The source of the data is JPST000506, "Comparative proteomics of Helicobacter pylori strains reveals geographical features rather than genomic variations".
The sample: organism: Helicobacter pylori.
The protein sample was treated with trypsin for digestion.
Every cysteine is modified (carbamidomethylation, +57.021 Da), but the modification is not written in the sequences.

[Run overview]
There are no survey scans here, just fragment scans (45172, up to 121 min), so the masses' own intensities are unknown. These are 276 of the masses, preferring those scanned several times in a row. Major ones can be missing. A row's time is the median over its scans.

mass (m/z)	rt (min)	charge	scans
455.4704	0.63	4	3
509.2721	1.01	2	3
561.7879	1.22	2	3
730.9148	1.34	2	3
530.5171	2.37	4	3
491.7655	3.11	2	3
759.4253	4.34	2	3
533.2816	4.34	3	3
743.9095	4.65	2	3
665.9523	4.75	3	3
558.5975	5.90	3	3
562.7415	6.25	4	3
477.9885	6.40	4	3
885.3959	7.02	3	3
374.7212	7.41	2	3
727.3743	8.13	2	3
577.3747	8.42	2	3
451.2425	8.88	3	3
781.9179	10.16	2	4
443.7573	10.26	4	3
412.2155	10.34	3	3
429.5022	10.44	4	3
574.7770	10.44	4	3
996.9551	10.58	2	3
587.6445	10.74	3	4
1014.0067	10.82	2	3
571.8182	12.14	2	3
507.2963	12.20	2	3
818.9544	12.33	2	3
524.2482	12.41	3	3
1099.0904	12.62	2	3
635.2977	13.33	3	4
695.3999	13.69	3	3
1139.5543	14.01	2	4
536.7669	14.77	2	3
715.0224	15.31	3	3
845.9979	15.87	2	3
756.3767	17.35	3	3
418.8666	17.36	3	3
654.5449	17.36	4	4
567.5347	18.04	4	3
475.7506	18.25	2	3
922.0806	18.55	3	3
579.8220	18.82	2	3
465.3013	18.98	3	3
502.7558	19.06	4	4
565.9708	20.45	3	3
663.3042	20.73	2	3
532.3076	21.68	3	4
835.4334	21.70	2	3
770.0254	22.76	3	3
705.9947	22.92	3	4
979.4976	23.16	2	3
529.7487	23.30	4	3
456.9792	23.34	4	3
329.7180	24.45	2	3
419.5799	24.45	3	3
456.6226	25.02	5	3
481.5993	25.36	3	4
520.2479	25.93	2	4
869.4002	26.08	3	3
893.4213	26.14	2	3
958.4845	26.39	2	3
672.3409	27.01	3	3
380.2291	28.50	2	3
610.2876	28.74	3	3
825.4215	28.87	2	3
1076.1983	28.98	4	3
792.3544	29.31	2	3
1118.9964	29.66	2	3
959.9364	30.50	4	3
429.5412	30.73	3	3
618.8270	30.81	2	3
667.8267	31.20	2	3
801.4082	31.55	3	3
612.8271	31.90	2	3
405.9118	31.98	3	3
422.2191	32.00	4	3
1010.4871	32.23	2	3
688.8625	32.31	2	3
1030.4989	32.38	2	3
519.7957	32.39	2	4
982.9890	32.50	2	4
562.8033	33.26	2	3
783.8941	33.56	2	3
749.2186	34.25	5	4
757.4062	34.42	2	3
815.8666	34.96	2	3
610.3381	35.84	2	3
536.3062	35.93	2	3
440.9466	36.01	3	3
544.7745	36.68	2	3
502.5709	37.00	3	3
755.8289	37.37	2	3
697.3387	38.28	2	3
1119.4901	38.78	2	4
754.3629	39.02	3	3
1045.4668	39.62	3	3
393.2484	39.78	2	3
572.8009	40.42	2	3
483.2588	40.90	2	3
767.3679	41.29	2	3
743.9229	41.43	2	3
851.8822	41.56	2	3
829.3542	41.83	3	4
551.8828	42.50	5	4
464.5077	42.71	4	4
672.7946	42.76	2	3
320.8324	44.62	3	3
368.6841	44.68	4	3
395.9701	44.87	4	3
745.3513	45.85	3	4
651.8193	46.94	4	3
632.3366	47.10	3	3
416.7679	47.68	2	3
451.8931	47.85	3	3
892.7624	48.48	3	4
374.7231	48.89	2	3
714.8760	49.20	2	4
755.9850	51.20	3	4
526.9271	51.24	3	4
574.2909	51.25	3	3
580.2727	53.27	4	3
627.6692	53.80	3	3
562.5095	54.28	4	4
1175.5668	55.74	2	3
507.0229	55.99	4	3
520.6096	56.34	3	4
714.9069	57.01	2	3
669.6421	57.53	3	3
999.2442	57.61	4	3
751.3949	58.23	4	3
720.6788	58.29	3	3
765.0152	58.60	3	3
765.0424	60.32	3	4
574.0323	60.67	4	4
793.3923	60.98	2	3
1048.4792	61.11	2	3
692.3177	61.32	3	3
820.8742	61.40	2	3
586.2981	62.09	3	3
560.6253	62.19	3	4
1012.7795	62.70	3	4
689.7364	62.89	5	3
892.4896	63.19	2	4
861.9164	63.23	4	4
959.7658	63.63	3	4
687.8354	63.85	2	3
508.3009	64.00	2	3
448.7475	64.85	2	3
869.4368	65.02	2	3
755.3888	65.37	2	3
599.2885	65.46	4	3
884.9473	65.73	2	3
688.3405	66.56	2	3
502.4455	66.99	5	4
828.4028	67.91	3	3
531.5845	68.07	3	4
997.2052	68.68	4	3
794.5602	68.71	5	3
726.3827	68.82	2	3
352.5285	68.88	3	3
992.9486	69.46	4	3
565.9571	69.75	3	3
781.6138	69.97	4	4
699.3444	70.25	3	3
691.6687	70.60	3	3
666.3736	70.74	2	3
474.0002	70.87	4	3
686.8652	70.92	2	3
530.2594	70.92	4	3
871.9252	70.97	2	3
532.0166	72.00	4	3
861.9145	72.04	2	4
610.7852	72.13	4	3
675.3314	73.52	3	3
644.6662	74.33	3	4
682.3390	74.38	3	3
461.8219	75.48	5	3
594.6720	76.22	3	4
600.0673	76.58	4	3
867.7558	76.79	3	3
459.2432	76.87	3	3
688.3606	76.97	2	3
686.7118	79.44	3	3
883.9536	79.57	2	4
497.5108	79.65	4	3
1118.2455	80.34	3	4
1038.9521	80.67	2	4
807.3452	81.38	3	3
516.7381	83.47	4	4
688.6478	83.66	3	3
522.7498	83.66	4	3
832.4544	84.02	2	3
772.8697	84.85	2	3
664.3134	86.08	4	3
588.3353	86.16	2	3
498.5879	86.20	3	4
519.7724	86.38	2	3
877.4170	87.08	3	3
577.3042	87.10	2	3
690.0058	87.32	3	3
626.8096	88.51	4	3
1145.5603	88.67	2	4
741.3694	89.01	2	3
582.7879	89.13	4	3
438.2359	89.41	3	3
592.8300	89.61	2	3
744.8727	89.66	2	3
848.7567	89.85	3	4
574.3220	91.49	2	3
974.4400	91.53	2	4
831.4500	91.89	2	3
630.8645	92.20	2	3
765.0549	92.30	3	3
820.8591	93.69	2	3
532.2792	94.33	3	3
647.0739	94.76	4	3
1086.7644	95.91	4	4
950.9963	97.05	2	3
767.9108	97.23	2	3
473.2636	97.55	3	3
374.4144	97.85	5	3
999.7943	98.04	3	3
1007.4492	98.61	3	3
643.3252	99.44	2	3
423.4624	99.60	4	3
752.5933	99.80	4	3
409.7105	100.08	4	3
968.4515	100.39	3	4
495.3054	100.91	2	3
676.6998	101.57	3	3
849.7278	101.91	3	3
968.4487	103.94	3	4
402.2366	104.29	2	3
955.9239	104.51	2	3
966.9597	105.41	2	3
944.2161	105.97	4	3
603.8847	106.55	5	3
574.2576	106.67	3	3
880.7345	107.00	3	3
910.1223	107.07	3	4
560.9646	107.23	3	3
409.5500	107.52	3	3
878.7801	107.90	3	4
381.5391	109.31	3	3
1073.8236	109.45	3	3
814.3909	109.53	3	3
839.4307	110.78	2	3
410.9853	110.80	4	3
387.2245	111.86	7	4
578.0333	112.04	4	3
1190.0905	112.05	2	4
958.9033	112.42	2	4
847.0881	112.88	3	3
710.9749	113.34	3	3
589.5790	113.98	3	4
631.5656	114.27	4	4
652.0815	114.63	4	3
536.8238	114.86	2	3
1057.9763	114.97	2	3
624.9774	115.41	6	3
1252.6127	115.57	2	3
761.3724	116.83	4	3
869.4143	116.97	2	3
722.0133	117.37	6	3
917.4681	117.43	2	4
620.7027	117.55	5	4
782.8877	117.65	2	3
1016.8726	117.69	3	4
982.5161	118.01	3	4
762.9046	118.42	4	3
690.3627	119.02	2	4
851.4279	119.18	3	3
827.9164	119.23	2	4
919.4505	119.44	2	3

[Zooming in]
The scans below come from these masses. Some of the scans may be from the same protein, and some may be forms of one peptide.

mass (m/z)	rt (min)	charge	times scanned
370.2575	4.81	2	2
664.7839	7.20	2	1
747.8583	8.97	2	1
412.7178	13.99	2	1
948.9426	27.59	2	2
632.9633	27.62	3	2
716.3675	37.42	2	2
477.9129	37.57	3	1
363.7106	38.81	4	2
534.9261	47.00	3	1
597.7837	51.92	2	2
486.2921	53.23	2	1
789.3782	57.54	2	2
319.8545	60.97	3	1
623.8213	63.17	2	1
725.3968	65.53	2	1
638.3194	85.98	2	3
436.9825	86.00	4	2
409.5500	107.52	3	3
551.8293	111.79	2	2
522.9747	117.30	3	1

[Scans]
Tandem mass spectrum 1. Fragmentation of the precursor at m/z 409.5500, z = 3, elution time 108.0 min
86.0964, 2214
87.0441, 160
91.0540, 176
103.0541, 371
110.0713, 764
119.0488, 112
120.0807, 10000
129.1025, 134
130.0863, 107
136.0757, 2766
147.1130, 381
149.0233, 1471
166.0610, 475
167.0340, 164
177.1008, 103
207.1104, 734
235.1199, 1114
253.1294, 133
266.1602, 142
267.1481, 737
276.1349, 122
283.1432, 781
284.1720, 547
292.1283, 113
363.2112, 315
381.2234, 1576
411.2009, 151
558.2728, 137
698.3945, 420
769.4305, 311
Marked peaks: 86.0964 is immonium L/I, 110.0713 is immonium H, 120.0807 is immonium F, 129.1025 is y1-H2O, 130.0863 is y1-NH3, 136.0757 is immonium Y, 147.1130 is y1, 235.1199 is int PH, 266.1602 is y2-H2O, 267.1481 is a2, 276.1349 is int AGF, 284.1720 is y2, 292.1283 is int YAG, 363.2112 is y3-H2O, 381.2234 is y3, 698.3945 is y6, 769.4305 is y7
Possible sequences:
1. FFYAGFLPHK 90%
Source protein: Ribosomal RNA small subunit methyltransferase I (rsmI, A0AB36S3D8)

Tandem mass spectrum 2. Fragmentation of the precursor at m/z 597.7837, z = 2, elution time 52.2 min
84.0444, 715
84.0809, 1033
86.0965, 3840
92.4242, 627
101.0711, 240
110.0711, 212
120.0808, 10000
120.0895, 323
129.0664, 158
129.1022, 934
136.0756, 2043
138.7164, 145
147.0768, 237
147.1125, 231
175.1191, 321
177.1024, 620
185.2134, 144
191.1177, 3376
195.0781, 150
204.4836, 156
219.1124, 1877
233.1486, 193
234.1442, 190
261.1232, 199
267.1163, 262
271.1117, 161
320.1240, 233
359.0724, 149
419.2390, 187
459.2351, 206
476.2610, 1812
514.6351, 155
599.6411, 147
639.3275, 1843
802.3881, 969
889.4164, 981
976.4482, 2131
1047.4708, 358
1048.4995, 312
Marked peaks: 120.0808 is immonium F, 136.0756 is immonium Y, 175.1191 is y1, 191.1177 is a2, 219.1124 is b2, 419.2390 is y3, 459.2351 is y4-NH3, 476.2610 is y4, 639.3275 is y5, 802.3881 is y6, 889.4164 is y7, 976.4482 is y8, 1047.4708 is y9
Possible sequences:
1. FASSYYGPFR 99%
Source protein: Delta-aminolevulinic acid dehydratase (hemB, Q9ZMR8)

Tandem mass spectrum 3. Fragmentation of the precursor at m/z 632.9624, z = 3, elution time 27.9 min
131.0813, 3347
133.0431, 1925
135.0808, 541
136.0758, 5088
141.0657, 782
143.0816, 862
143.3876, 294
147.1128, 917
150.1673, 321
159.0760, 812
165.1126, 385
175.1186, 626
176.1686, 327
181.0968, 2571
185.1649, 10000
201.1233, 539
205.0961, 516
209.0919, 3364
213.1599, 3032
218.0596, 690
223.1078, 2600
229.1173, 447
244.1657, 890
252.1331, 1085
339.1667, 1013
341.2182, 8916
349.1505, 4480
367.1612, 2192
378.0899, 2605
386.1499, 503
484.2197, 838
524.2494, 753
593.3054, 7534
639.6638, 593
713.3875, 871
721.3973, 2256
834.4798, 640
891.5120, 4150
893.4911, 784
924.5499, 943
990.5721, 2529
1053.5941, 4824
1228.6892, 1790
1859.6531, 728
Marked peaks: 131.0813 is int AS-CO, 133.0431 is immonium C(cam), 136.0758 is immonium Y, 141.0657 is int AS-H2O, 159.0760 is int AS, 175.1186 is y1, 181.0968 is a2, 209.0919 is b2, 218.0596 is int CG, 252.1331 is a3, 339.1667 is a4, 349.1505 is b4-H2O, 367.1612 is b4, 378.0899 is int CGC, 593.3054 is y5, 721.3973 is y6, 834.4798 is y7, 891.5120 is y8, 990.5721 is y9
Possible sequences:
1. [Gln->pyro-Glu]-QPASYCGCVGLKPTYGR 99%
Source protein: Glutamyl-tRNA(Gln) amidotransferase subunit A (gatA, P56114)

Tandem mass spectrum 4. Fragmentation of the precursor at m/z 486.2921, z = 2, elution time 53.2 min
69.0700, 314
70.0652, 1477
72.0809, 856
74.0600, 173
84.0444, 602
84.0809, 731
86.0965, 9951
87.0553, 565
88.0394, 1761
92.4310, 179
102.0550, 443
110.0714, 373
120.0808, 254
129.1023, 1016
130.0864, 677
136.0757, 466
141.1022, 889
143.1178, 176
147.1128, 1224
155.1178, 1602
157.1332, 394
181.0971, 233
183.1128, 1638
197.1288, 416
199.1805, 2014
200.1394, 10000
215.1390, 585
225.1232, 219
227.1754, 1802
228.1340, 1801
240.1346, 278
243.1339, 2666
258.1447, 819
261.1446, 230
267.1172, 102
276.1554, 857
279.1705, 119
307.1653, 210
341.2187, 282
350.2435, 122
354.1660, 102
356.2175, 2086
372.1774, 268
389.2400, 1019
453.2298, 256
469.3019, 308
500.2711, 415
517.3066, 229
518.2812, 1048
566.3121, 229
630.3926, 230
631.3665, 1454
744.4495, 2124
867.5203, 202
Marked peaks: 84.0444 is immonium E-H2O, 84.0809 is immonium K-NH3, 86.0965 is immonium L/I, 87.0553 is a1, 102.0550 is immonium E, 129.1023 is y1-H2O, 130.0864 is y1-NH3, 147.1128 is y1, 199.1805 is int IL-CO, 200.1394 is a2, 215.1390 is int IE-CO, 225.1232 is int IE-H2O, 227.1754 is int IL, 228.1340 is b2, 243.1339 is int IE, 258.1447 is y2-H2O, 276.1554 is y2, 341.2187 is b3, 354.1660 is int EIE-H2O, 356.2175 is int LIE, 372.1774 is int EIE, 389.2400 is y3, 469.3019 is int ILIE, 500.2711 is y4-H2O, 518.2812 is y4, 631.3665 is y5, 744.4495 is y6
Possible sequences:
1. NILIEIEK 85%
2. NILLELEK 15%
Source protein: Cag pathogenicity island protein 11 (cag11, A0A2Z5VD97)

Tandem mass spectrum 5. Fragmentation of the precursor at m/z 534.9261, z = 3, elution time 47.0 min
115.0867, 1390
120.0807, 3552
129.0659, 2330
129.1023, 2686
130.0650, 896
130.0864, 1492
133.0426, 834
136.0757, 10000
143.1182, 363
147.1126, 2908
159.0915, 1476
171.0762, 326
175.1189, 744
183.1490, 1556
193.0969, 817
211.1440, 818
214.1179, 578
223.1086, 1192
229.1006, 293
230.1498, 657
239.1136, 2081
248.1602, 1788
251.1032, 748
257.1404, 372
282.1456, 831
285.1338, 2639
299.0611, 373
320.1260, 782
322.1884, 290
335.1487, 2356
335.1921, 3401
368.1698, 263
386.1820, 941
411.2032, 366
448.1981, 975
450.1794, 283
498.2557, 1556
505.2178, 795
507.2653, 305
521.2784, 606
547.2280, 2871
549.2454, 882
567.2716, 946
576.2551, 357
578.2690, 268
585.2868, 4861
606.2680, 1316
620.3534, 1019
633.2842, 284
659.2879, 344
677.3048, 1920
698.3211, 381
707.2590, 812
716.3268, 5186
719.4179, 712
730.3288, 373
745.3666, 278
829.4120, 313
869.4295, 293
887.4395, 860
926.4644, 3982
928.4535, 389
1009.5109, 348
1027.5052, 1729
Marked peaks: 120.0807 is immonium F, 129.0659 is b2, 129.1023 is y1-H2O, 130.0864 is y1-NH3, 136.0757 is immonium Y, 147.1126 is y1, 183.1490 is int PI-CO, 211.1440 is int PI, 223.1086 is int SY-CO, 230.1498 is y2-H2O, 239.1136 is int HT, 248.1602 is y2, 251.1032 is int SY, 257.1404 is int FH-CO, 285.1338 is int FH, 335.1921 is y3, 368.1698 is int FHT-H2O, 386.1820 is int FHT, 448.1981 is int YFH, 498.2557 is y4, 505.2178 is int GYFH, 549.2454 is int YFHT, 567.2716 is y5-H2O, 576.2551 is b5, 585.2868 is y5, 659.2879 is b6-H2O, 677.3048 is b6, 698.3211 is y6-H2O, 716.3268 is y6, 829.4120 is y7, 869.4295 is b8-H2O, 887.4395 is b8, 926.4644 is y8, 1027.5052 is y9
Possible sequences:
1. AGYFHTPIMSYSTK 99%
Source protein: Delta-aminolevulinic acid dehydratase (hemB, Q9ZMR8)

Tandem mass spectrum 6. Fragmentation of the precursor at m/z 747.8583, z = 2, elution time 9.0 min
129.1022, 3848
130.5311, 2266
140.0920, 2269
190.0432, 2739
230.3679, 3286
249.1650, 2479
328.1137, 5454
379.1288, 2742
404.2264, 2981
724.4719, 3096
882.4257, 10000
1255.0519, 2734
Marked peaks: 129.1022 is y1-H2O
Possible sequences:
1. KPCDNKVYPMDK 45%
Source protein: Metal-dependent hydrolase (AA977_07335, A0A1A9HEC2), if the peptide is right

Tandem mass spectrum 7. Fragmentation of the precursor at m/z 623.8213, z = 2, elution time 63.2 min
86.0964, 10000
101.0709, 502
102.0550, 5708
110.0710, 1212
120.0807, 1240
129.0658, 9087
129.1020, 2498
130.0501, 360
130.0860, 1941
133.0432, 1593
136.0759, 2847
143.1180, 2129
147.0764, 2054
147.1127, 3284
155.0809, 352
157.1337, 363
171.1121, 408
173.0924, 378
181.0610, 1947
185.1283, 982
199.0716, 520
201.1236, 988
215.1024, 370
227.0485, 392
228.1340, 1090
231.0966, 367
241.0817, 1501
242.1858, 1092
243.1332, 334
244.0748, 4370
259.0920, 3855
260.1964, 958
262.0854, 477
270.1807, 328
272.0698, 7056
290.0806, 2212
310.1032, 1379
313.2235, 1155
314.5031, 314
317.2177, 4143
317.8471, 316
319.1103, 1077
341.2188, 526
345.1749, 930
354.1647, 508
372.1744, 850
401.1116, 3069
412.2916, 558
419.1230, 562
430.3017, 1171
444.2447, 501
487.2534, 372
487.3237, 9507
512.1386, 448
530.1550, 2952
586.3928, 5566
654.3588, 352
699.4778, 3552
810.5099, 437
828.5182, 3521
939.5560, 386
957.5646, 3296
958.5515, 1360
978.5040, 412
Marked peaks: 86.0964 is immonium L/I, 102.0550 is a1, 129.1020 is y1-H2O, 130.0860 is y1-NH3, 133.0432 is immonium C(cam), 143.1180 is int GL-CO, 147.1127 is y1, 171.1121 is int GL, 228.1340 is int GLG, 231.0966 is int EE-CO, 241.0817 is int EE-H2O, 242.1858 is y2-H2O, 243.1332 is int EL, 259.0920 is int EE, 260.1964 is y2, 262.0854 is a2, 270.1807 is int LVG, 272.0698 is b2-H2O, 290.0806 is b2, 317.2177 is y3, 341.2188 is int GLGI, 354.1647 is int EEL-H2O, 372.1744 is int EEL, 401.1116 is b3-H2O, 412.2916 is y4-H2O, 419.1230 is b3, 430.3017 is y4, 487.3237 is y5, 530.1550 is b4-H2O, 586.3928 is y6, 699.4778 is y7, 810.5099 is y8-H2O, 828.5182 is y8, 939.5560 is y9-H2O, 957.5646 is y9
Possible sequences:
1. ECEELVGLGIK 99%
Source protein: Delta-aminolevulinic acid dehydratase (hemB, Q9ZMR8)

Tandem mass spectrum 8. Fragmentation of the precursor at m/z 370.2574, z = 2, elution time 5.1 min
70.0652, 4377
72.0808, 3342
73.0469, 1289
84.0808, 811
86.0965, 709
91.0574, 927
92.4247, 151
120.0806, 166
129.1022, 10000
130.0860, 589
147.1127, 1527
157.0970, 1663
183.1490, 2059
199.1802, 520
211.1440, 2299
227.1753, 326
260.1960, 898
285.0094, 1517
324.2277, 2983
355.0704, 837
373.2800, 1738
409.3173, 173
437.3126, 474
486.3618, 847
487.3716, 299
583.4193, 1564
Marked peaks: 70.0652 is immonium P, 72.0808 is immonium V, 84.0808 is immonium K-NH3, 86.0965 is immonium L/I, 129.1022 is a2, 130.0860 is y1-NH3, 147.1127 is y1, 157.0970 is b2, 183.1490 is int PI-CO, 199.1802 is int IL-CO, 211.1440 is int PI, 227.1753 is int IL, 260.1960 is y2, 324.2277 is int PIL, 373.2800 is y3, 437.3126 is int PILI, 486.3618 is y4, 583.4193 is y5
Possible sequences:
1. GVPILIK 99%
Source protein: Glutamyl-tRNA(Gln) amidotransferase subunit A (gatA, P56114)

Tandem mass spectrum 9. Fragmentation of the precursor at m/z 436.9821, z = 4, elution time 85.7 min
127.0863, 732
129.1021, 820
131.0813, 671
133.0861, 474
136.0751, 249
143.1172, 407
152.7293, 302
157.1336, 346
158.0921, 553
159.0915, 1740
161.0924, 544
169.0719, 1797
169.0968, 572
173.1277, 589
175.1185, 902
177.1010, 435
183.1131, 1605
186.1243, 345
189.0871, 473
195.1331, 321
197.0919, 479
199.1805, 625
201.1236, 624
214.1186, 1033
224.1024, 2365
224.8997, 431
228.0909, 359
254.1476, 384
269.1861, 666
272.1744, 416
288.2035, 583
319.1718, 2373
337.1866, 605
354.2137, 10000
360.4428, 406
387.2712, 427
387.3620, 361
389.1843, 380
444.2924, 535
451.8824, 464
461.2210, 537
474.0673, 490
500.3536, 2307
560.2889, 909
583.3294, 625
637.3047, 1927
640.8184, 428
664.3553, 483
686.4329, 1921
Marked peaks: none made
Possible sequences: not identified

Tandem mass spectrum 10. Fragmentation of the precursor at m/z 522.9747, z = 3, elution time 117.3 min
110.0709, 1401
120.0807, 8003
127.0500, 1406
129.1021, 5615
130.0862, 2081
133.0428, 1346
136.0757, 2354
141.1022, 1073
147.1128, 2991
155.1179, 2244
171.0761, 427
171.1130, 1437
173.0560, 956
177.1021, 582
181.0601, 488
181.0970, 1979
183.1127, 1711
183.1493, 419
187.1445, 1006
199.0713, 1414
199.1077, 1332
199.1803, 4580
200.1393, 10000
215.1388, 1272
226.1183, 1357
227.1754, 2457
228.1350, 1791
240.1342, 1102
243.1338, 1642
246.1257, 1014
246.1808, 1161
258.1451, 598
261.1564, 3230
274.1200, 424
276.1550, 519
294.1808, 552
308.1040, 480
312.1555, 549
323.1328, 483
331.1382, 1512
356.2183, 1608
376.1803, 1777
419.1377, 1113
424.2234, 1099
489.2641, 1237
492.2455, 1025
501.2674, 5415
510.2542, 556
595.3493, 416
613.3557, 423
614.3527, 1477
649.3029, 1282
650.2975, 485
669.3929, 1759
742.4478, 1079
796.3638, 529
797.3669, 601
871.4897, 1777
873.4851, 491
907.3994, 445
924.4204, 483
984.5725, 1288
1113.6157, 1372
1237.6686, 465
Relative to scan 4, this peptide measures about 595.33 Da heavier. The peaks in common include that scan's b2, y1 and y2. Moved by the same mass: that scan's y3 to 984.5725 (y8 here), y4 to 1113.6157 (y9 here).
Marked peaks: 129.1021 is y1-H2O, 130.0862 is y1-NH3, 147.1128 is y1, 200.1393 is a2, 228.1350 is b2, 258.1451 is y2-H2O, 276.1550 is y2, 356.2183 is int LIE, 501.2674 is y4, 614.3527 is y5, 742.4478 is y6, 871.4897 is y7, 984.5725 is y8, 1113.6157 is y9
Possible sequences:
1. NILIEIEKLPQEK 99%
Source protein: Cag pathogenicity island protein 11 (cag11, A0A2Z5VD97)

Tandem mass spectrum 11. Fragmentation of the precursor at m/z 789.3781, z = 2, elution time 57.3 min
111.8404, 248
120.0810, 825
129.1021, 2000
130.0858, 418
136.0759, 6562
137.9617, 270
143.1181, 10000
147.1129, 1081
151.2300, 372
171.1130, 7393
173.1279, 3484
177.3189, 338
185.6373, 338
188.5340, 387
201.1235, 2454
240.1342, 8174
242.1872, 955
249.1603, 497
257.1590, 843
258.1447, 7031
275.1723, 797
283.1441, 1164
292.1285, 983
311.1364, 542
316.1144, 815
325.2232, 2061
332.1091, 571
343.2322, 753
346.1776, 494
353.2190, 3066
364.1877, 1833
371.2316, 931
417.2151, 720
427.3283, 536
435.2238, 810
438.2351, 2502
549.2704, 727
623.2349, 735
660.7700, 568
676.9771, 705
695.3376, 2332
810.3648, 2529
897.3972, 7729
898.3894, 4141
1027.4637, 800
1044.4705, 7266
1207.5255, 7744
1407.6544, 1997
Marked peaks: 120.0810 is immonium F, 129.1021 is y1-H2O, 130.0858 is y1-NH3, 136.0759 is immonium Y, 143.1181 is a2, 147.1129 is y1, 171.1130 is b2, 173.1279 is int SL-CO, 201.1235 is int SL, 240.1342 is b3-H2O, 257.1590 is y2-H2O, 258.1447 is b3, 275.1723 is y2, 292.1285 is int QY, 332.1091 is int SDE, 343.2322 is a4, 346.1776 is int SLY-H2O, 353.2190 is b4-H2O, 364.1877 is int SLY, 371.2316 is b4, 438.2351 is y3, 549.2704 is y4-NH3, 695.3376 is y5, 810.3648 is y6, 897.3972 is y7, 1044.4705 is y8, 1207.5255 is y9, 1407.6544 is y11
Possible sequences:
1. AVSLYFSDEQYQK 99%
Source protein: CopG family transcriptional regulator (HGK51_01155, A0ABD7CBZ3)

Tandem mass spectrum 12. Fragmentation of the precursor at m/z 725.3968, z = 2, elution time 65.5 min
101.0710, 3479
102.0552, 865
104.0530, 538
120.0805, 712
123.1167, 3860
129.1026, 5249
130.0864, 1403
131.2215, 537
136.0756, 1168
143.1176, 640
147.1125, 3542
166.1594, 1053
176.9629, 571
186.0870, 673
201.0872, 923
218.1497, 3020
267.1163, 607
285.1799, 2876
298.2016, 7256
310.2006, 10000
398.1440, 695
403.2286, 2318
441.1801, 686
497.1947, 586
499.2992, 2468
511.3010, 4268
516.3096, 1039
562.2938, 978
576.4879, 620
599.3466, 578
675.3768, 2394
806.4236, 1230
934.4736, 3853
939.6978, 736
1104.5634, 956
Marked peaks: 101.0710 is immonium Q, 102.0552 is immonium E, 104.0530 is immonium M, 129.1026 is y1-H2O, 130.0864 is y1-NH3, 136.0756 is immonium Y, 147.1125 is y1, 218.1497 is y2, 403.2286 is y4, 516.3096 is y5, 562.2938 is b4, 675.3768 is b5, 806.4236 is b6, 934.4736 is b7, 1104.5634 is b9
Possible sequences:
1. RYELLMQIGQAK 99%
Source protein: Cag pathogenicity island protein 11 (cag11, A0A2Z5VD97)

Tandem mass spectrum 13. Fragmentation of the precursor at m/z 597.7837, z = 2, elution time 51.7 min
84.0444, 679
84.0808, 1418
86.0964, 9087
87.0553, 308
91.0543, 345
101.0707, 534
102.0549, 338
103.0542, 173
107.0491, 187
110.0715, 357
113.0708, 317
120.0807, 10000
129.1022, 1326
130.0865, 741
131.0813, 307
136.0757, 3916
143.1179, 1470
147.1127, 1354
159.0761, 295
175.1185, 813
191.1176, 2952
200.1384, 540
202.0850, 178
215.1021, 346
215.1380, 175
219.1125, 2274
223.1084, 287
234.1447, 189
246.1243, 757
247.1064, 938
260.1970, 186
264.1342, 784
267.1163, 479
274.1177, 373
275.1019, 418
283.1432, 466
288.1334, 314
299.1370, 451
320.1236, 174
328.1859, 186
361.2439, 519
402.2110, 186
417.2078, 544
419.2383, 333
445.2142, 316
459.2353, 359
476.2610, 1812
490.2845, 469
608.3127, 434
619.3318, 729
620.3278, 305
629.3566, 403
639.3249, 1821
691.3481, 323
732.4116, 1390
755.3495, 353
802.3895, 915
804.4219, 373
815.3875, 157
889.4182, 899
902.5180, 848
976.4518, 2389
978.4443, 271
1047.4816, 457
Same precursor as scan 2. Shared peaks include scan 2's y1, y3, y4, y5, y6, y7, y8 and y9.
Marked peaks: 120.0807 is immonium F, 131.0813 is int AS-CO, 136.0757 is immonium Y, 159.0761 is int AS, 175.1185 is y1, 191.1176 is a2, 219.1125 is b2, 288.1334 is b3-H2O, 402.2110 is y3-NH3, 419.2383 is y3, 445.2142 is y7^2, 459.2353 is y4-NH3, 476.2610 is y4, 639.3249 is y5, 802.3895 is y6, 889.4182 is y7, 976.4518 is y8, 1047.4816 is y9
Possible sequences:
1. FASSYYGPFR 99%
Source protein: Delta-aminolevulinic acid dehydratase (hemB, Q9ZMR8)
Probable co-eluting peptide: QYGIIEETLK (2+), giving 147.1127 is y1, 260.1970 is y2, 361.2439 is y3, 490.2845 is y4, 619.3318 is y5, 732.4116 is y6, 902.5180 is y8

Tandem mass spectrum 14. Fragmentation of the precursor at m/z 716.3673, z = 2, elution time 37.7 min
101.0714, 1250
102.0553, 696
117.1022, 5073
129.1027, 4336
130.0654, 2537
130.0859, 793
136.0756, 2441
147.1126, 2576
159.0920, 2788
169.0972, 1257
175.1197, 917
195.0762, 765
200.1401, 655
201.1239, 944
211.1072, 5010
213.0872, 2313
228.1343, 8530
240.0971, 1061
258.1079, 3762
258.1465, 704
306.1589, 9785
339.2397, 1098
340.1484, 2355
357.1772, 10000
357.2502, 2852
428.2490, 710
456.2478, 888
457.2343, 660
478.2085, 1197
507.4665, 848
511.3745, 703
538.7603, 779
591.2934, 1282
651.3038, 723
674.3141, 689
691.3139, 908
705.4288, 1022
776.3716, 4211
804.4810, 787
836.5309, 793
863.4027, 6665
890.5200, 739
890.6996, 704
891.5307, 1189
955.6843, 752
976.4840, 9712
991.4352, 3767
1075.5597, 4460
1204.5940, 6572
Marked peaks: 101.0714 is immonium Q, 102.0553 is immonium E, 175.1197 is y1, 200.1401 is a2, 201.1239 is int LS, 211.1072 is b2-NH3, 228.1343 is b2, 240.0971 is int QE-H2O, 258.1079 is int QE, 258.1465 is int LSG, 306.1589 is y2, 340.1484 is b3-NH3, 357.1772 is b3, 428.2490 is a4, 456.2478 is b4, 478.2085 is y4, 591.2934 is y5, 776.3716 is y7, 863.4027 is y8, 976.4840 is y9, 1075.5597 is y10, 1204.5940 is y11
Possible sequences:
1. VQEVLSGQLGDMR 99%
Source protein: Tat pathway signal sequence domain protein (B0X56_00960, A0ABD6QYS4)

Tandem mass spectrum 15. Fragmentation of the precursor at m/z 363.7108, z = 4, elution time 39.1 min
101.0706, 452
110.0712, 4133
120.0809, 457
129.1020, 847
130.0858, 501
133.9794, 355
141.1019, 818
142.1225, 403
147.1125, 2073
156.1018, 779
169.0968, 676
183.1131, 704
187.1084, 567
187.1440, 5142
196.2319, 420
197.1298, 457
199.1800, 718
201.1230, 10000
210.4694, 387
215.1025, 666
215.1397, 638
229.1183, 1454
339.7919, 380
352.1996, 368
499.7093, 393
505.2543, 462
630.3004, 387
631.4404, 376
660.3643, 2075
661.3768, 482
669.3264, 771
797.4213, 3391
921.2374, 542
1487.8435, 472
Marked peaks: none made
Possible sequences: no peptide assigned

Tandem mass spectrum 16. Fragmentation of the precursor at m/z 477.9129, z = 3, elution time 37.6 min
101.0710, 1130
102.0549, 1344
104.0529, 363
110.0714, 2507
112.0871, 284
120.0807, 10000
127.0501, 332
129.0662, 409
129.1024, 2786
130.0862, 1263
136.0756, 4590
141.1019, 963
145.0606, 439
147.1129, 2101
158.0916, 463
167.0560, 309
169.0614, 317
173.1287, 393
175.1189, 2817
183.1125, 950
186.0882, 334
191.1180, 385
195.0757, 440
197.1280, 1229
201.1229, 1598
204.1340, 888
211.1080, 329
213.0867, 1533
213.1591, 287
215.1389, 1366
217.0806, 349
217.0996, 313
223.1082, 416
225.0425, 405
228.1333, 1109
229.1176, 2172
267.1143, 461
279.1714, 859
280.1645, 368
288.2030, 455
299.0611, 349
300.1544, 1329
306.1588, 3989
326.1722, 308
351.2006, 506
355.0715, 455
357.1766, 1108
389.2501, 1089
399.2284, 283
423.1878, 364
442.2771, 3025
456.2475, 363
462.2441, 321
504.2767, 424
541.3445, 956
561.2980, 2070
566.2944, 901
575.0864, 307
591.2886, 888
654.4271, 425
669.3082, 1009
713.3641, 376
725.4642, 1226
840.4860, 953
The same neutral mass as scan 14, in a different charge state and at about the same time. Shared peaks include that scan's b2, b3, b4, y1, y2 and y5.
Marked peaks: 101.0710 is immonium Q, 102.0549 is immonium E, 104.0529 is immonium M, 112.0871 is immonium R-NH3, 158.0916 is y1-NH3, 175.1189 is y1, 211.1080 is b2-NH3, 228.1333 is b2, 306.1588 is y2, 357.1766 is b3, 456.2475 is b4, 591.2886 is y5
Possible sequences:
1. VQEVLSGQLGDMR 98%
Source protein: Tat pathway signal sequence domain protein (B0X56_00960, A0ABD6QYS4)

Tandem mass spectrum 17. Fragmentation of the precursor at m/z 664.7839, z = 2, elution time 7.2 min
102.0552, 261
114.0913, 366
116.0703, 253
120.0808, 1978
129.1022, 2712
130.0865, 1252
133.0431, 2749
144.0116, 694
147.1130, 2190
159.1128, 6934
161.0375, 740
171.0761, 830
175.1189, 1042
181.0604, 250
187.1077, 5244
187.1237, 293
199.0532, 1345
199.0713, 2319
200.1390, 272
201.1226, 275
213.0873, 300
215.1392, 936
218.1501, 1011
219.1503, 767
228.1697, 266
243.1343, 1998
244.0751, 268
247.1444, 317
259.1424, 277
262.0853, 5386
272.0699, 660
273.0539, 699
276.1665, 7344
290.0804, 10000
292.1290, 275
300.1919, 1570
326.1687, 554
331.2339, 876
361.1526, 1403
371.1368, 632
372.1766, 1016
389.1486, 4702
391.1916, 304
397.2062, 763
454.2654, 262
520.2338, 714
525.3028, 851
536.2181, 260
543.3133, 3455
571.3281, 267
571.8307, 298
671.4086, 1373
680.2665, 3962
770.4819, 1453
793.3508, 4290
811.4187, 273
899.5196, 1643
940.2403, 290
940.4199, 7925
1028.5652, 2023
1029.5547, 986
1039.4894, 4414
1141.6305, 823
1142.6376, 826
Marked peaks: 102.0552 is immonium E, 120.0808 is immonium F, 133.0431 is a1, 175.1189 is y1, 219.1503 is int VF-CO, 247.1444 is int VF, 259.1424 is y2-NH3, 262.0853 is a2, 272.0699 is b2-H2O, 276.1665 is y2, 290.0804 is b2, 361.1526 is a3, 371.1368 is b3-H2O, 389.1486 is b3, 391.1916 is y3, 520.2338 is y4, 536.2181 is b4, 680.2665 is y5, 793.3508 is y6, 940.4199 is y7, 1039.4894 is y8
Possible sequences:
1. CEVFLCEDTR 99%
Source protein: Ribosomal RNA small subunit methyltransferase I (rsmI, A0AB36S3D8)
Probable co-eluting peptide: SVLEEVKPDLAK (2+), giving 147.1130 is y1, 187.1077 is b2, 218.1501 is y2, 300.1919 is b3, 331.2339 is y3, 543.3133 is y5, 671.4086 is y6, 770.4819 is y7, 899.5196 is y8, 1028.5652 is y9

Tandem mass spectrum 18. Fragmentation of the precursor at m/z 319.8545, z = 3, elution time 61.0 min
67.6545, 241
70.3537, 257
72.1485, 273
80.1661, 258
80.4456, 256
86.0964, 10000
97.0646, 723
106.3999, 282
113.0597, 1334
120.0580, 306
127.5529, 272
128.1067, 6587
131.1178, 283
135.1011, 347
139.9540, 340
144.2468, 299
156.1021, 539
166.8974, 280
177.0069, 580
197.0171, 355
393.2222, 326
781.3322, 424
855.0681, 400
Marked peaks: none made
Possible sequences: unknown

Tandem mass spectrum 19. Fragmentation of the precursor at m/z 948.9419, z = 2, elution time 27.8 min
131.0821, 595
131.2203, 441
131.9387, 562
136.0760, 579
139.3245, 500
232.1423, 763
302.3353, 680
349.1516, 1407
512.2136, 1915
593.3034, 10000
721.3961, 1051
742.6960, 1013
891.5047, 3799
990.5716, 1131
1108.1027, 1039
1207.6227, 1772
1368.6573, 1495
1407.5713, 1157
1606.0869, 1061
Same neutral mass as scan 3, at another charge and at about the same time. Recurring here: scan 3's y5, y6, y8 and y9.
Marked peaks: 136.0760 is immonium Y, 232.1423 is y2, 349.1516 is b4-H2O, 512.2136 is b5-H2O, 593.3034 is y5, 721.3961 is y6, 891.5047 is y8, 990.5716 is y9, 1207.6227 is y11
Possible sequences:
1. [Gln->pyro-Glu]-QPASYCGCVGLKPTYGR 90%
Source protein: Glutamyl-tRNA(Gln) amidotransferase subunit A (gatA, P56114)

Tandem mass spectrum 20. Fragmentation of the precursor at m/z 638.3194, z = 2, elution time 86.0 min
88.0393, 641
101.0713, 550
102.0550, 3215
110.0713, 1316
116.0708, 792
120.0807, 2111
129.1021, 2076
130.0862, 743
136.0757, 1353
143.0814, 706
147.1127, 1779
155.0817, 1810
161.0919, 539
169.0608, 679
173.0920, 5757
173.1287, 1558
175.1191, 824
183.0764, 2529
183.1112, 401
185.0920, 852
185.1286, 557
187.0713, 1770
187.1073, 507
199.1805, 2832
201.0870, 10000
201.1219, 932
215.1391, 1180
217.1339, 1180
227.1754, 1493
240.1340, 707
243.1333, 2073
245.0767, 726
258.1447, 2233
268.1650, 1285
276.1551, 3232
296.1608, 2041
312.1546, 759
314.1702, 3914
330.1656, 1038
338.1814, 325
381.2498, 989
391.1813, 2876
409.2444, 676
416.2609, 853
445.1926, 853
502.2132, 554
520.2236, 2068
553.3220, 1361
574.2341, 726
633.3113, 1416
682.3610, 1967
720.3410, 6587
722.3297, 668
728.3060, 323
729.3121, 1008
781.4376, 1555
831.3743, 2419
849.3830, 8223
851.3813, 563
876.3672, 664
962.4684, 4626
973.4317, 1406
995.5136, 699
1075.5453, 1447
Marked peaks: 88.0393 is immonium D, 102.0550 is a1, 129.1021 is y1-H2O, 130.0862 is y1-NH3, 147.1127 is y1, 173.0920 is a2, 173.1287 is int SL-CO, 183.0764 is b2-H2O, 183.1112 is int SL-H2O, 185.1286 is int AL, 199.1805 is int LL-CO, 201.0870 is b2, 201.1219 is int SL, 215.1391 is int LE-CO, 227.1754 is int LL, 243.1333 is int LE, 245.0767 is int ED, 258.1447 is y2-H2O, 276.1551 is y2, 296.1608 is b3-H2O, 312.1546 is int LES-H2O, 314.1702 is b3, 330.1656 is int LES, 391.1813 is y3, 409.2444 is b4-H2O, 445.1926 is int SLED, 502.2132 is y4-H2O, 520.2236 is y4, 633.3113 is y5, 720.3410 is y6, 831.3743 is y7-H2O, 849.3830 is y7, 962.4684 is y8, 1075.5453 is y9
Possible sequences:
1. EALLESLEDEK 99%
Source protein: Delta-aminolevulinic acid dehydratase (hemB, Q9ZMR8)

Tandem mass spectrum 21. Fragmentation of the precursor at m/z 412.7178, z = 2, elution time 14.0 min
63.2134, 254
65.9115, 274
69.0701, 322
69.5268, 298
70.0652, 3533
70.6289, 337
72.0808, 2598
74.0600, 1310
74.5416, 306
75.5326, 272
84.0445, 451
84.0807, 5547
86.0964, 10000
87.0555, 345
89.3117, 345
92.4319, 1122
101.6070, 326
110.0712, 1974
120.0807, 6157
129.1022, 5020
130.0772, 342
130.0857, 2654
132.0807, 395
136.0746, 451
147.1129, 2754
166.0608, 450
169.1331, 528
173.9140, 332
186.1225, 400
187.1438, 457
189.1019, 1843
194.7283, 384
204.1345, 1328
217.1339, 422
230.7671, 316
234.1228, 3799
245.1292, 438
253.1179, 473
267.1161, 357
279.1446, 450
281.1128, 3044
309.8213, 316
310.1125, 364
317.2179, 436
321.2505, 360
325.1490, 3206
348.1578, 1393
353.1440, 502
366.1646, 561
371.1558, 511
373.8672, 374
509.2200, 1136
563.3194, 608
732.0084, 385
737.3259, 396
Marked peaks: none made
Possible sequences: unknown

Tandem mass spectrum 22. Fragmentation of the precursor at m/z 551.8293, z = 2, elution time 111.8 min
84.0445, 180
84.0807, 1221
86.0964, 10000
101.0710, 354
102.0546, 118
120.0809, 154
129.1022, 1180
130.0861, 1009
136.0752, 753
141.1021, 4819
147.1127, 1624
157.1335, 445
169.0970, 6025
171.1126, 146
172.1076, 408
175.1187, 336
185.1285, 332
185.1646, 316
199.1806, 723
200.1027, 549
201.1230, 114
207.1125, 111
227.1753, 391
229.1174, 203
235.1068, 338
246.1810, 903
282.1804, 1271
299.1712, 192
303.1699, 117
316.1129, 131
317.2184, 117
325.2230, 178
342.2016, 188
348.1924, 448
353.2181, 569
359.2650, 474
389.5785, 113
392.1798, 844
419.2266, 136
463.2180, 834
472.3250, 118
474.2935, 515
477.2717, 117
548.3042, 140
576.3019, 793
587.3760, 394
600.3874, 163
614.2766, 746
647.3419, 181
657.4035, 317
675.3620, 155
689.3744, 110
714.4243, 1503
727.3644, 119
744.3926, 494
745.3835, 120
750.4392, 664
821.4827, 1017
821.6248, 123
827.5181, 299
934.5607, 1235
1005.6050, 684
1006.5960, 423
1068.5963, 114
Marked peaks: 84.0807 is immonium K-NH3, 86.0964 is immonium L/I, 129.1022 is y1-H2O, 130.0861 is y1-NH3, 136.0752 is immonium Y, 141.1021 is a2, 147.1127 is y1, 157.1335 is int AL-CO, 169.0970 is b2, 185.1285 is int AL, 201.1230 is int LD-CO, 207.1125 is int AY-CO, 229.1174 is int LD, 235.1068 is int AY, 246.1810 is y2, 282.1804 is b3, 325.2230 is a4, 342.2016 is int LDI, 348.1924 is int LAY, 353.2181 is b4, 359.2650 is y3, 392.1798 is int YLD, 419.2266 is int ALAY, 463.2180 is int AYLD, 474.2935 is y4, 587.3760 is y5, 744.3926 is b7, 750.4392 is y6, 821.4827 is y7, 934.5607 is y8, 1005.6050 is y9
Possible sequences:
1. PALAYLDIVK 99%
Source protein: Delta-aminolevulinic acid dehydratase (hemB, Q9ZMR8)

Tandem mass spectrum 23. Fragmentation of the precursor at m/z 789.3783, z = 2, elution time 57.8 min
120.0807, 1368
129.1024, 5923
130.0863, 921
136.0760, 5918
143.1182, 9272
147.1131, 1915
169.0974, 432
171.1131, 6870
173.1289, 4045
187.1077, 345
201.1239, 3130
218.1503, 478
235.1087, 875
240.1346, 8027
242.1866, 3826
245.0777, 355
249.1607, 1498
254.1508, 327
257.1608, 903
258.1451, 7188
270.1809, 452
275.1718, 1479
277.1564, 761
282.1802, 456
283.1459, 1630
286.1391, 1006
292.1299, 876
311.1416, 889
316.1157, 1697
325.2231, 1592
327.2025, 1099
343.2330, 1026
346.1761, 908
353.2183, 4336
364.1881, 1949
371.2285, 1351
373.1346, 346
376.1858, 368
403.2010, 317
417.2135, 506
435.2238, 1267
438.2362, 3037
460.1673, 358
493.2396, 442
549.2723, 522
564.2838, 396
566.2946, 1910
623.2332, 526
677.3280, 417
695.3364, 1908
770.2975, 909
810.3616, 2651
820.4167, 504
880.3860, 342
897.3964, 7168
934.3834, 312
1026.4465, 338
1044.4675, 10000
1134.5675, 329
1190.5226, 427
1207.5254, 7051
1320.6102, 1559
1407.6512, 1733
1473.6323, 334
The same precursor as scan 11. Recurring here: scan 11's y2, y3, y5, y6, y7, y8, y9 and y11.
Marked peaks: 120.0807 is immonium F, 129.1024 is y1-H2O, 130.0863 is y1-NH3, 136.0760 is immonium Y, 143.1182 is a2, 147.1131 is y1, 169.0974 is int VS-H2O, 171.1131 is b2, 173.1289 is int SL-CO, 187.1077 is int VS, 201.1239 is int SL, 235.1087 is int FS, 240.1346 is b3-H2O, 245.0777 is int DE, 249.1607 is int LY-CO, 257.1608 is y2-H2O, 258.1451 is b3, 275.1718 is y2, 277.1564 is int LY, 283.1459 is int YF-CO, 292.1299 is int QY, 311.1416 is int YF, 343.2330 is a4, 346.1761 is int SLY-H2O, 353.2183 is b4-H2O, 364.1881 is int SLY, 371.2285 is b4, 373.1346 is int DEQ, 438.2362 is y3, 460.1673 is int SDEQ, 549.2723 is y4-NH3, 566.2946 is y4, 677.3280 is y5-H2O, 695.3364 is y5, 810.3616 is y6, 897.3964 is y7, 1026.4465 is y8-H2O, 1044.4675 is y8, 1207.5254 is y9, 1320.6102 is y10, 1407.6512 is y11
Possible sequences:
1. AVSLYFSDEQYQK 99%
Source protein: CopG family transcriptional regulator (HGK51_01155, A0ABD7CBZ3)

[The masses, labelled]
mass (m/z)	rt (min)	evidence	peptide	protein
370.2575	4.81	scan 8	GVPILIK	gatA
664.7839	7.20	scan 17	CEVFLCEDTR	rsmI
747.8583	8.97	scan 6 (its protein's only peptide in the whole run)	KPCDNKVYPMDK (only a guess)	Metal-dependent hydrolase (A0A1A9HEC2), if the peptide is right (rests on one peptide)
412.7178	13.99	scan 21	unknown	-
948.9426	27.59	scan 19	[Gln->pyro-Glu]-QPASYCGCVGLKPTYGR	gatA
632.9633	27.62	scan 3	[Gln->pyro-Glu]-QPASYCGCVGLKPTYGR	gatA
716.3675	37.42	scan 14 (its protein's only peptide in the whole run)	VQEVLSGQLGDMR	Tat pathway signal sequence domain protein (A0ABD6QYS4) (rests on one peptide)
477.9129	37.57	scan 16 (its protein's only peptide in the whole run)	VQEVLSGQLGDMR	Tat pathway signal sequence domain protein (A0ABD6QYS4) (rests on one peptide)
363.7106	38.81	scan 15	unknown	-
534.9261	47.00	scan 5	AGYFHTPIMSYSTK	hemB
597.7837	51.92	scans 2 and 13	FASSYYGPFR	hemB
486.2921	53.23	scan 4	NILIEIEK	cag11
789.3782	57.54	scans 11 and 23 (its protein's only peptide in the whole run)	AVSLYFSDEQYQK	CopG family transcriptional regulator (A0ABD7CBZ3) (rests on one peptide)
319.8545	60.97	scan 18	unknown	-
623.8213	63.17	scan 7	ECEELVGLGIK	hemB
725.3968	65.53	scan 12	RYELLMQIGQAK	cag11
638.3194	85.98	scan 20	EALLESLEDEK	hemB
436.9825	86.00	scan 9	unknown	-
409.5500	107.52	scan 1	FFYAGFLPHK	rsmI
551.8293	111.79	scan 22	PALAYLDIVK	hemB
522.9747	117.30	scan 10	NILIEIEKLPQEK	cag11

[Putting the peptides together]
- Scans 1 and 17: 2 peptides of Ribosomal RNA small subunit methyltransferase I (rsmI, A0AB36S3D8). These scans cover residues 26-35 and 140-149 of its 287 residues.
- Scans 2, 5, 7, 13, 20 and 22: 5 peptides of Delta-aminolevulinic acid dehydratase (hemB, Q9ZMR8). These scans cover residues 62-72, 180-203, 227-237 and 247-256 of its 323 residues.
- Scans 3, 8 and 19: 2 peptides of Glutamyl-tRNA(Gln) amidotransferase subunit A (gatA, P56114). These scans cover residues 47-53 and 155-171 of its 453 residues.
- Scans 4, 10 and 12: 3 peptides of Cag pathogenicity island protein 11 (cag11, A0A2Z5VD97). These scans cover residues 56-80 of its 218 residues.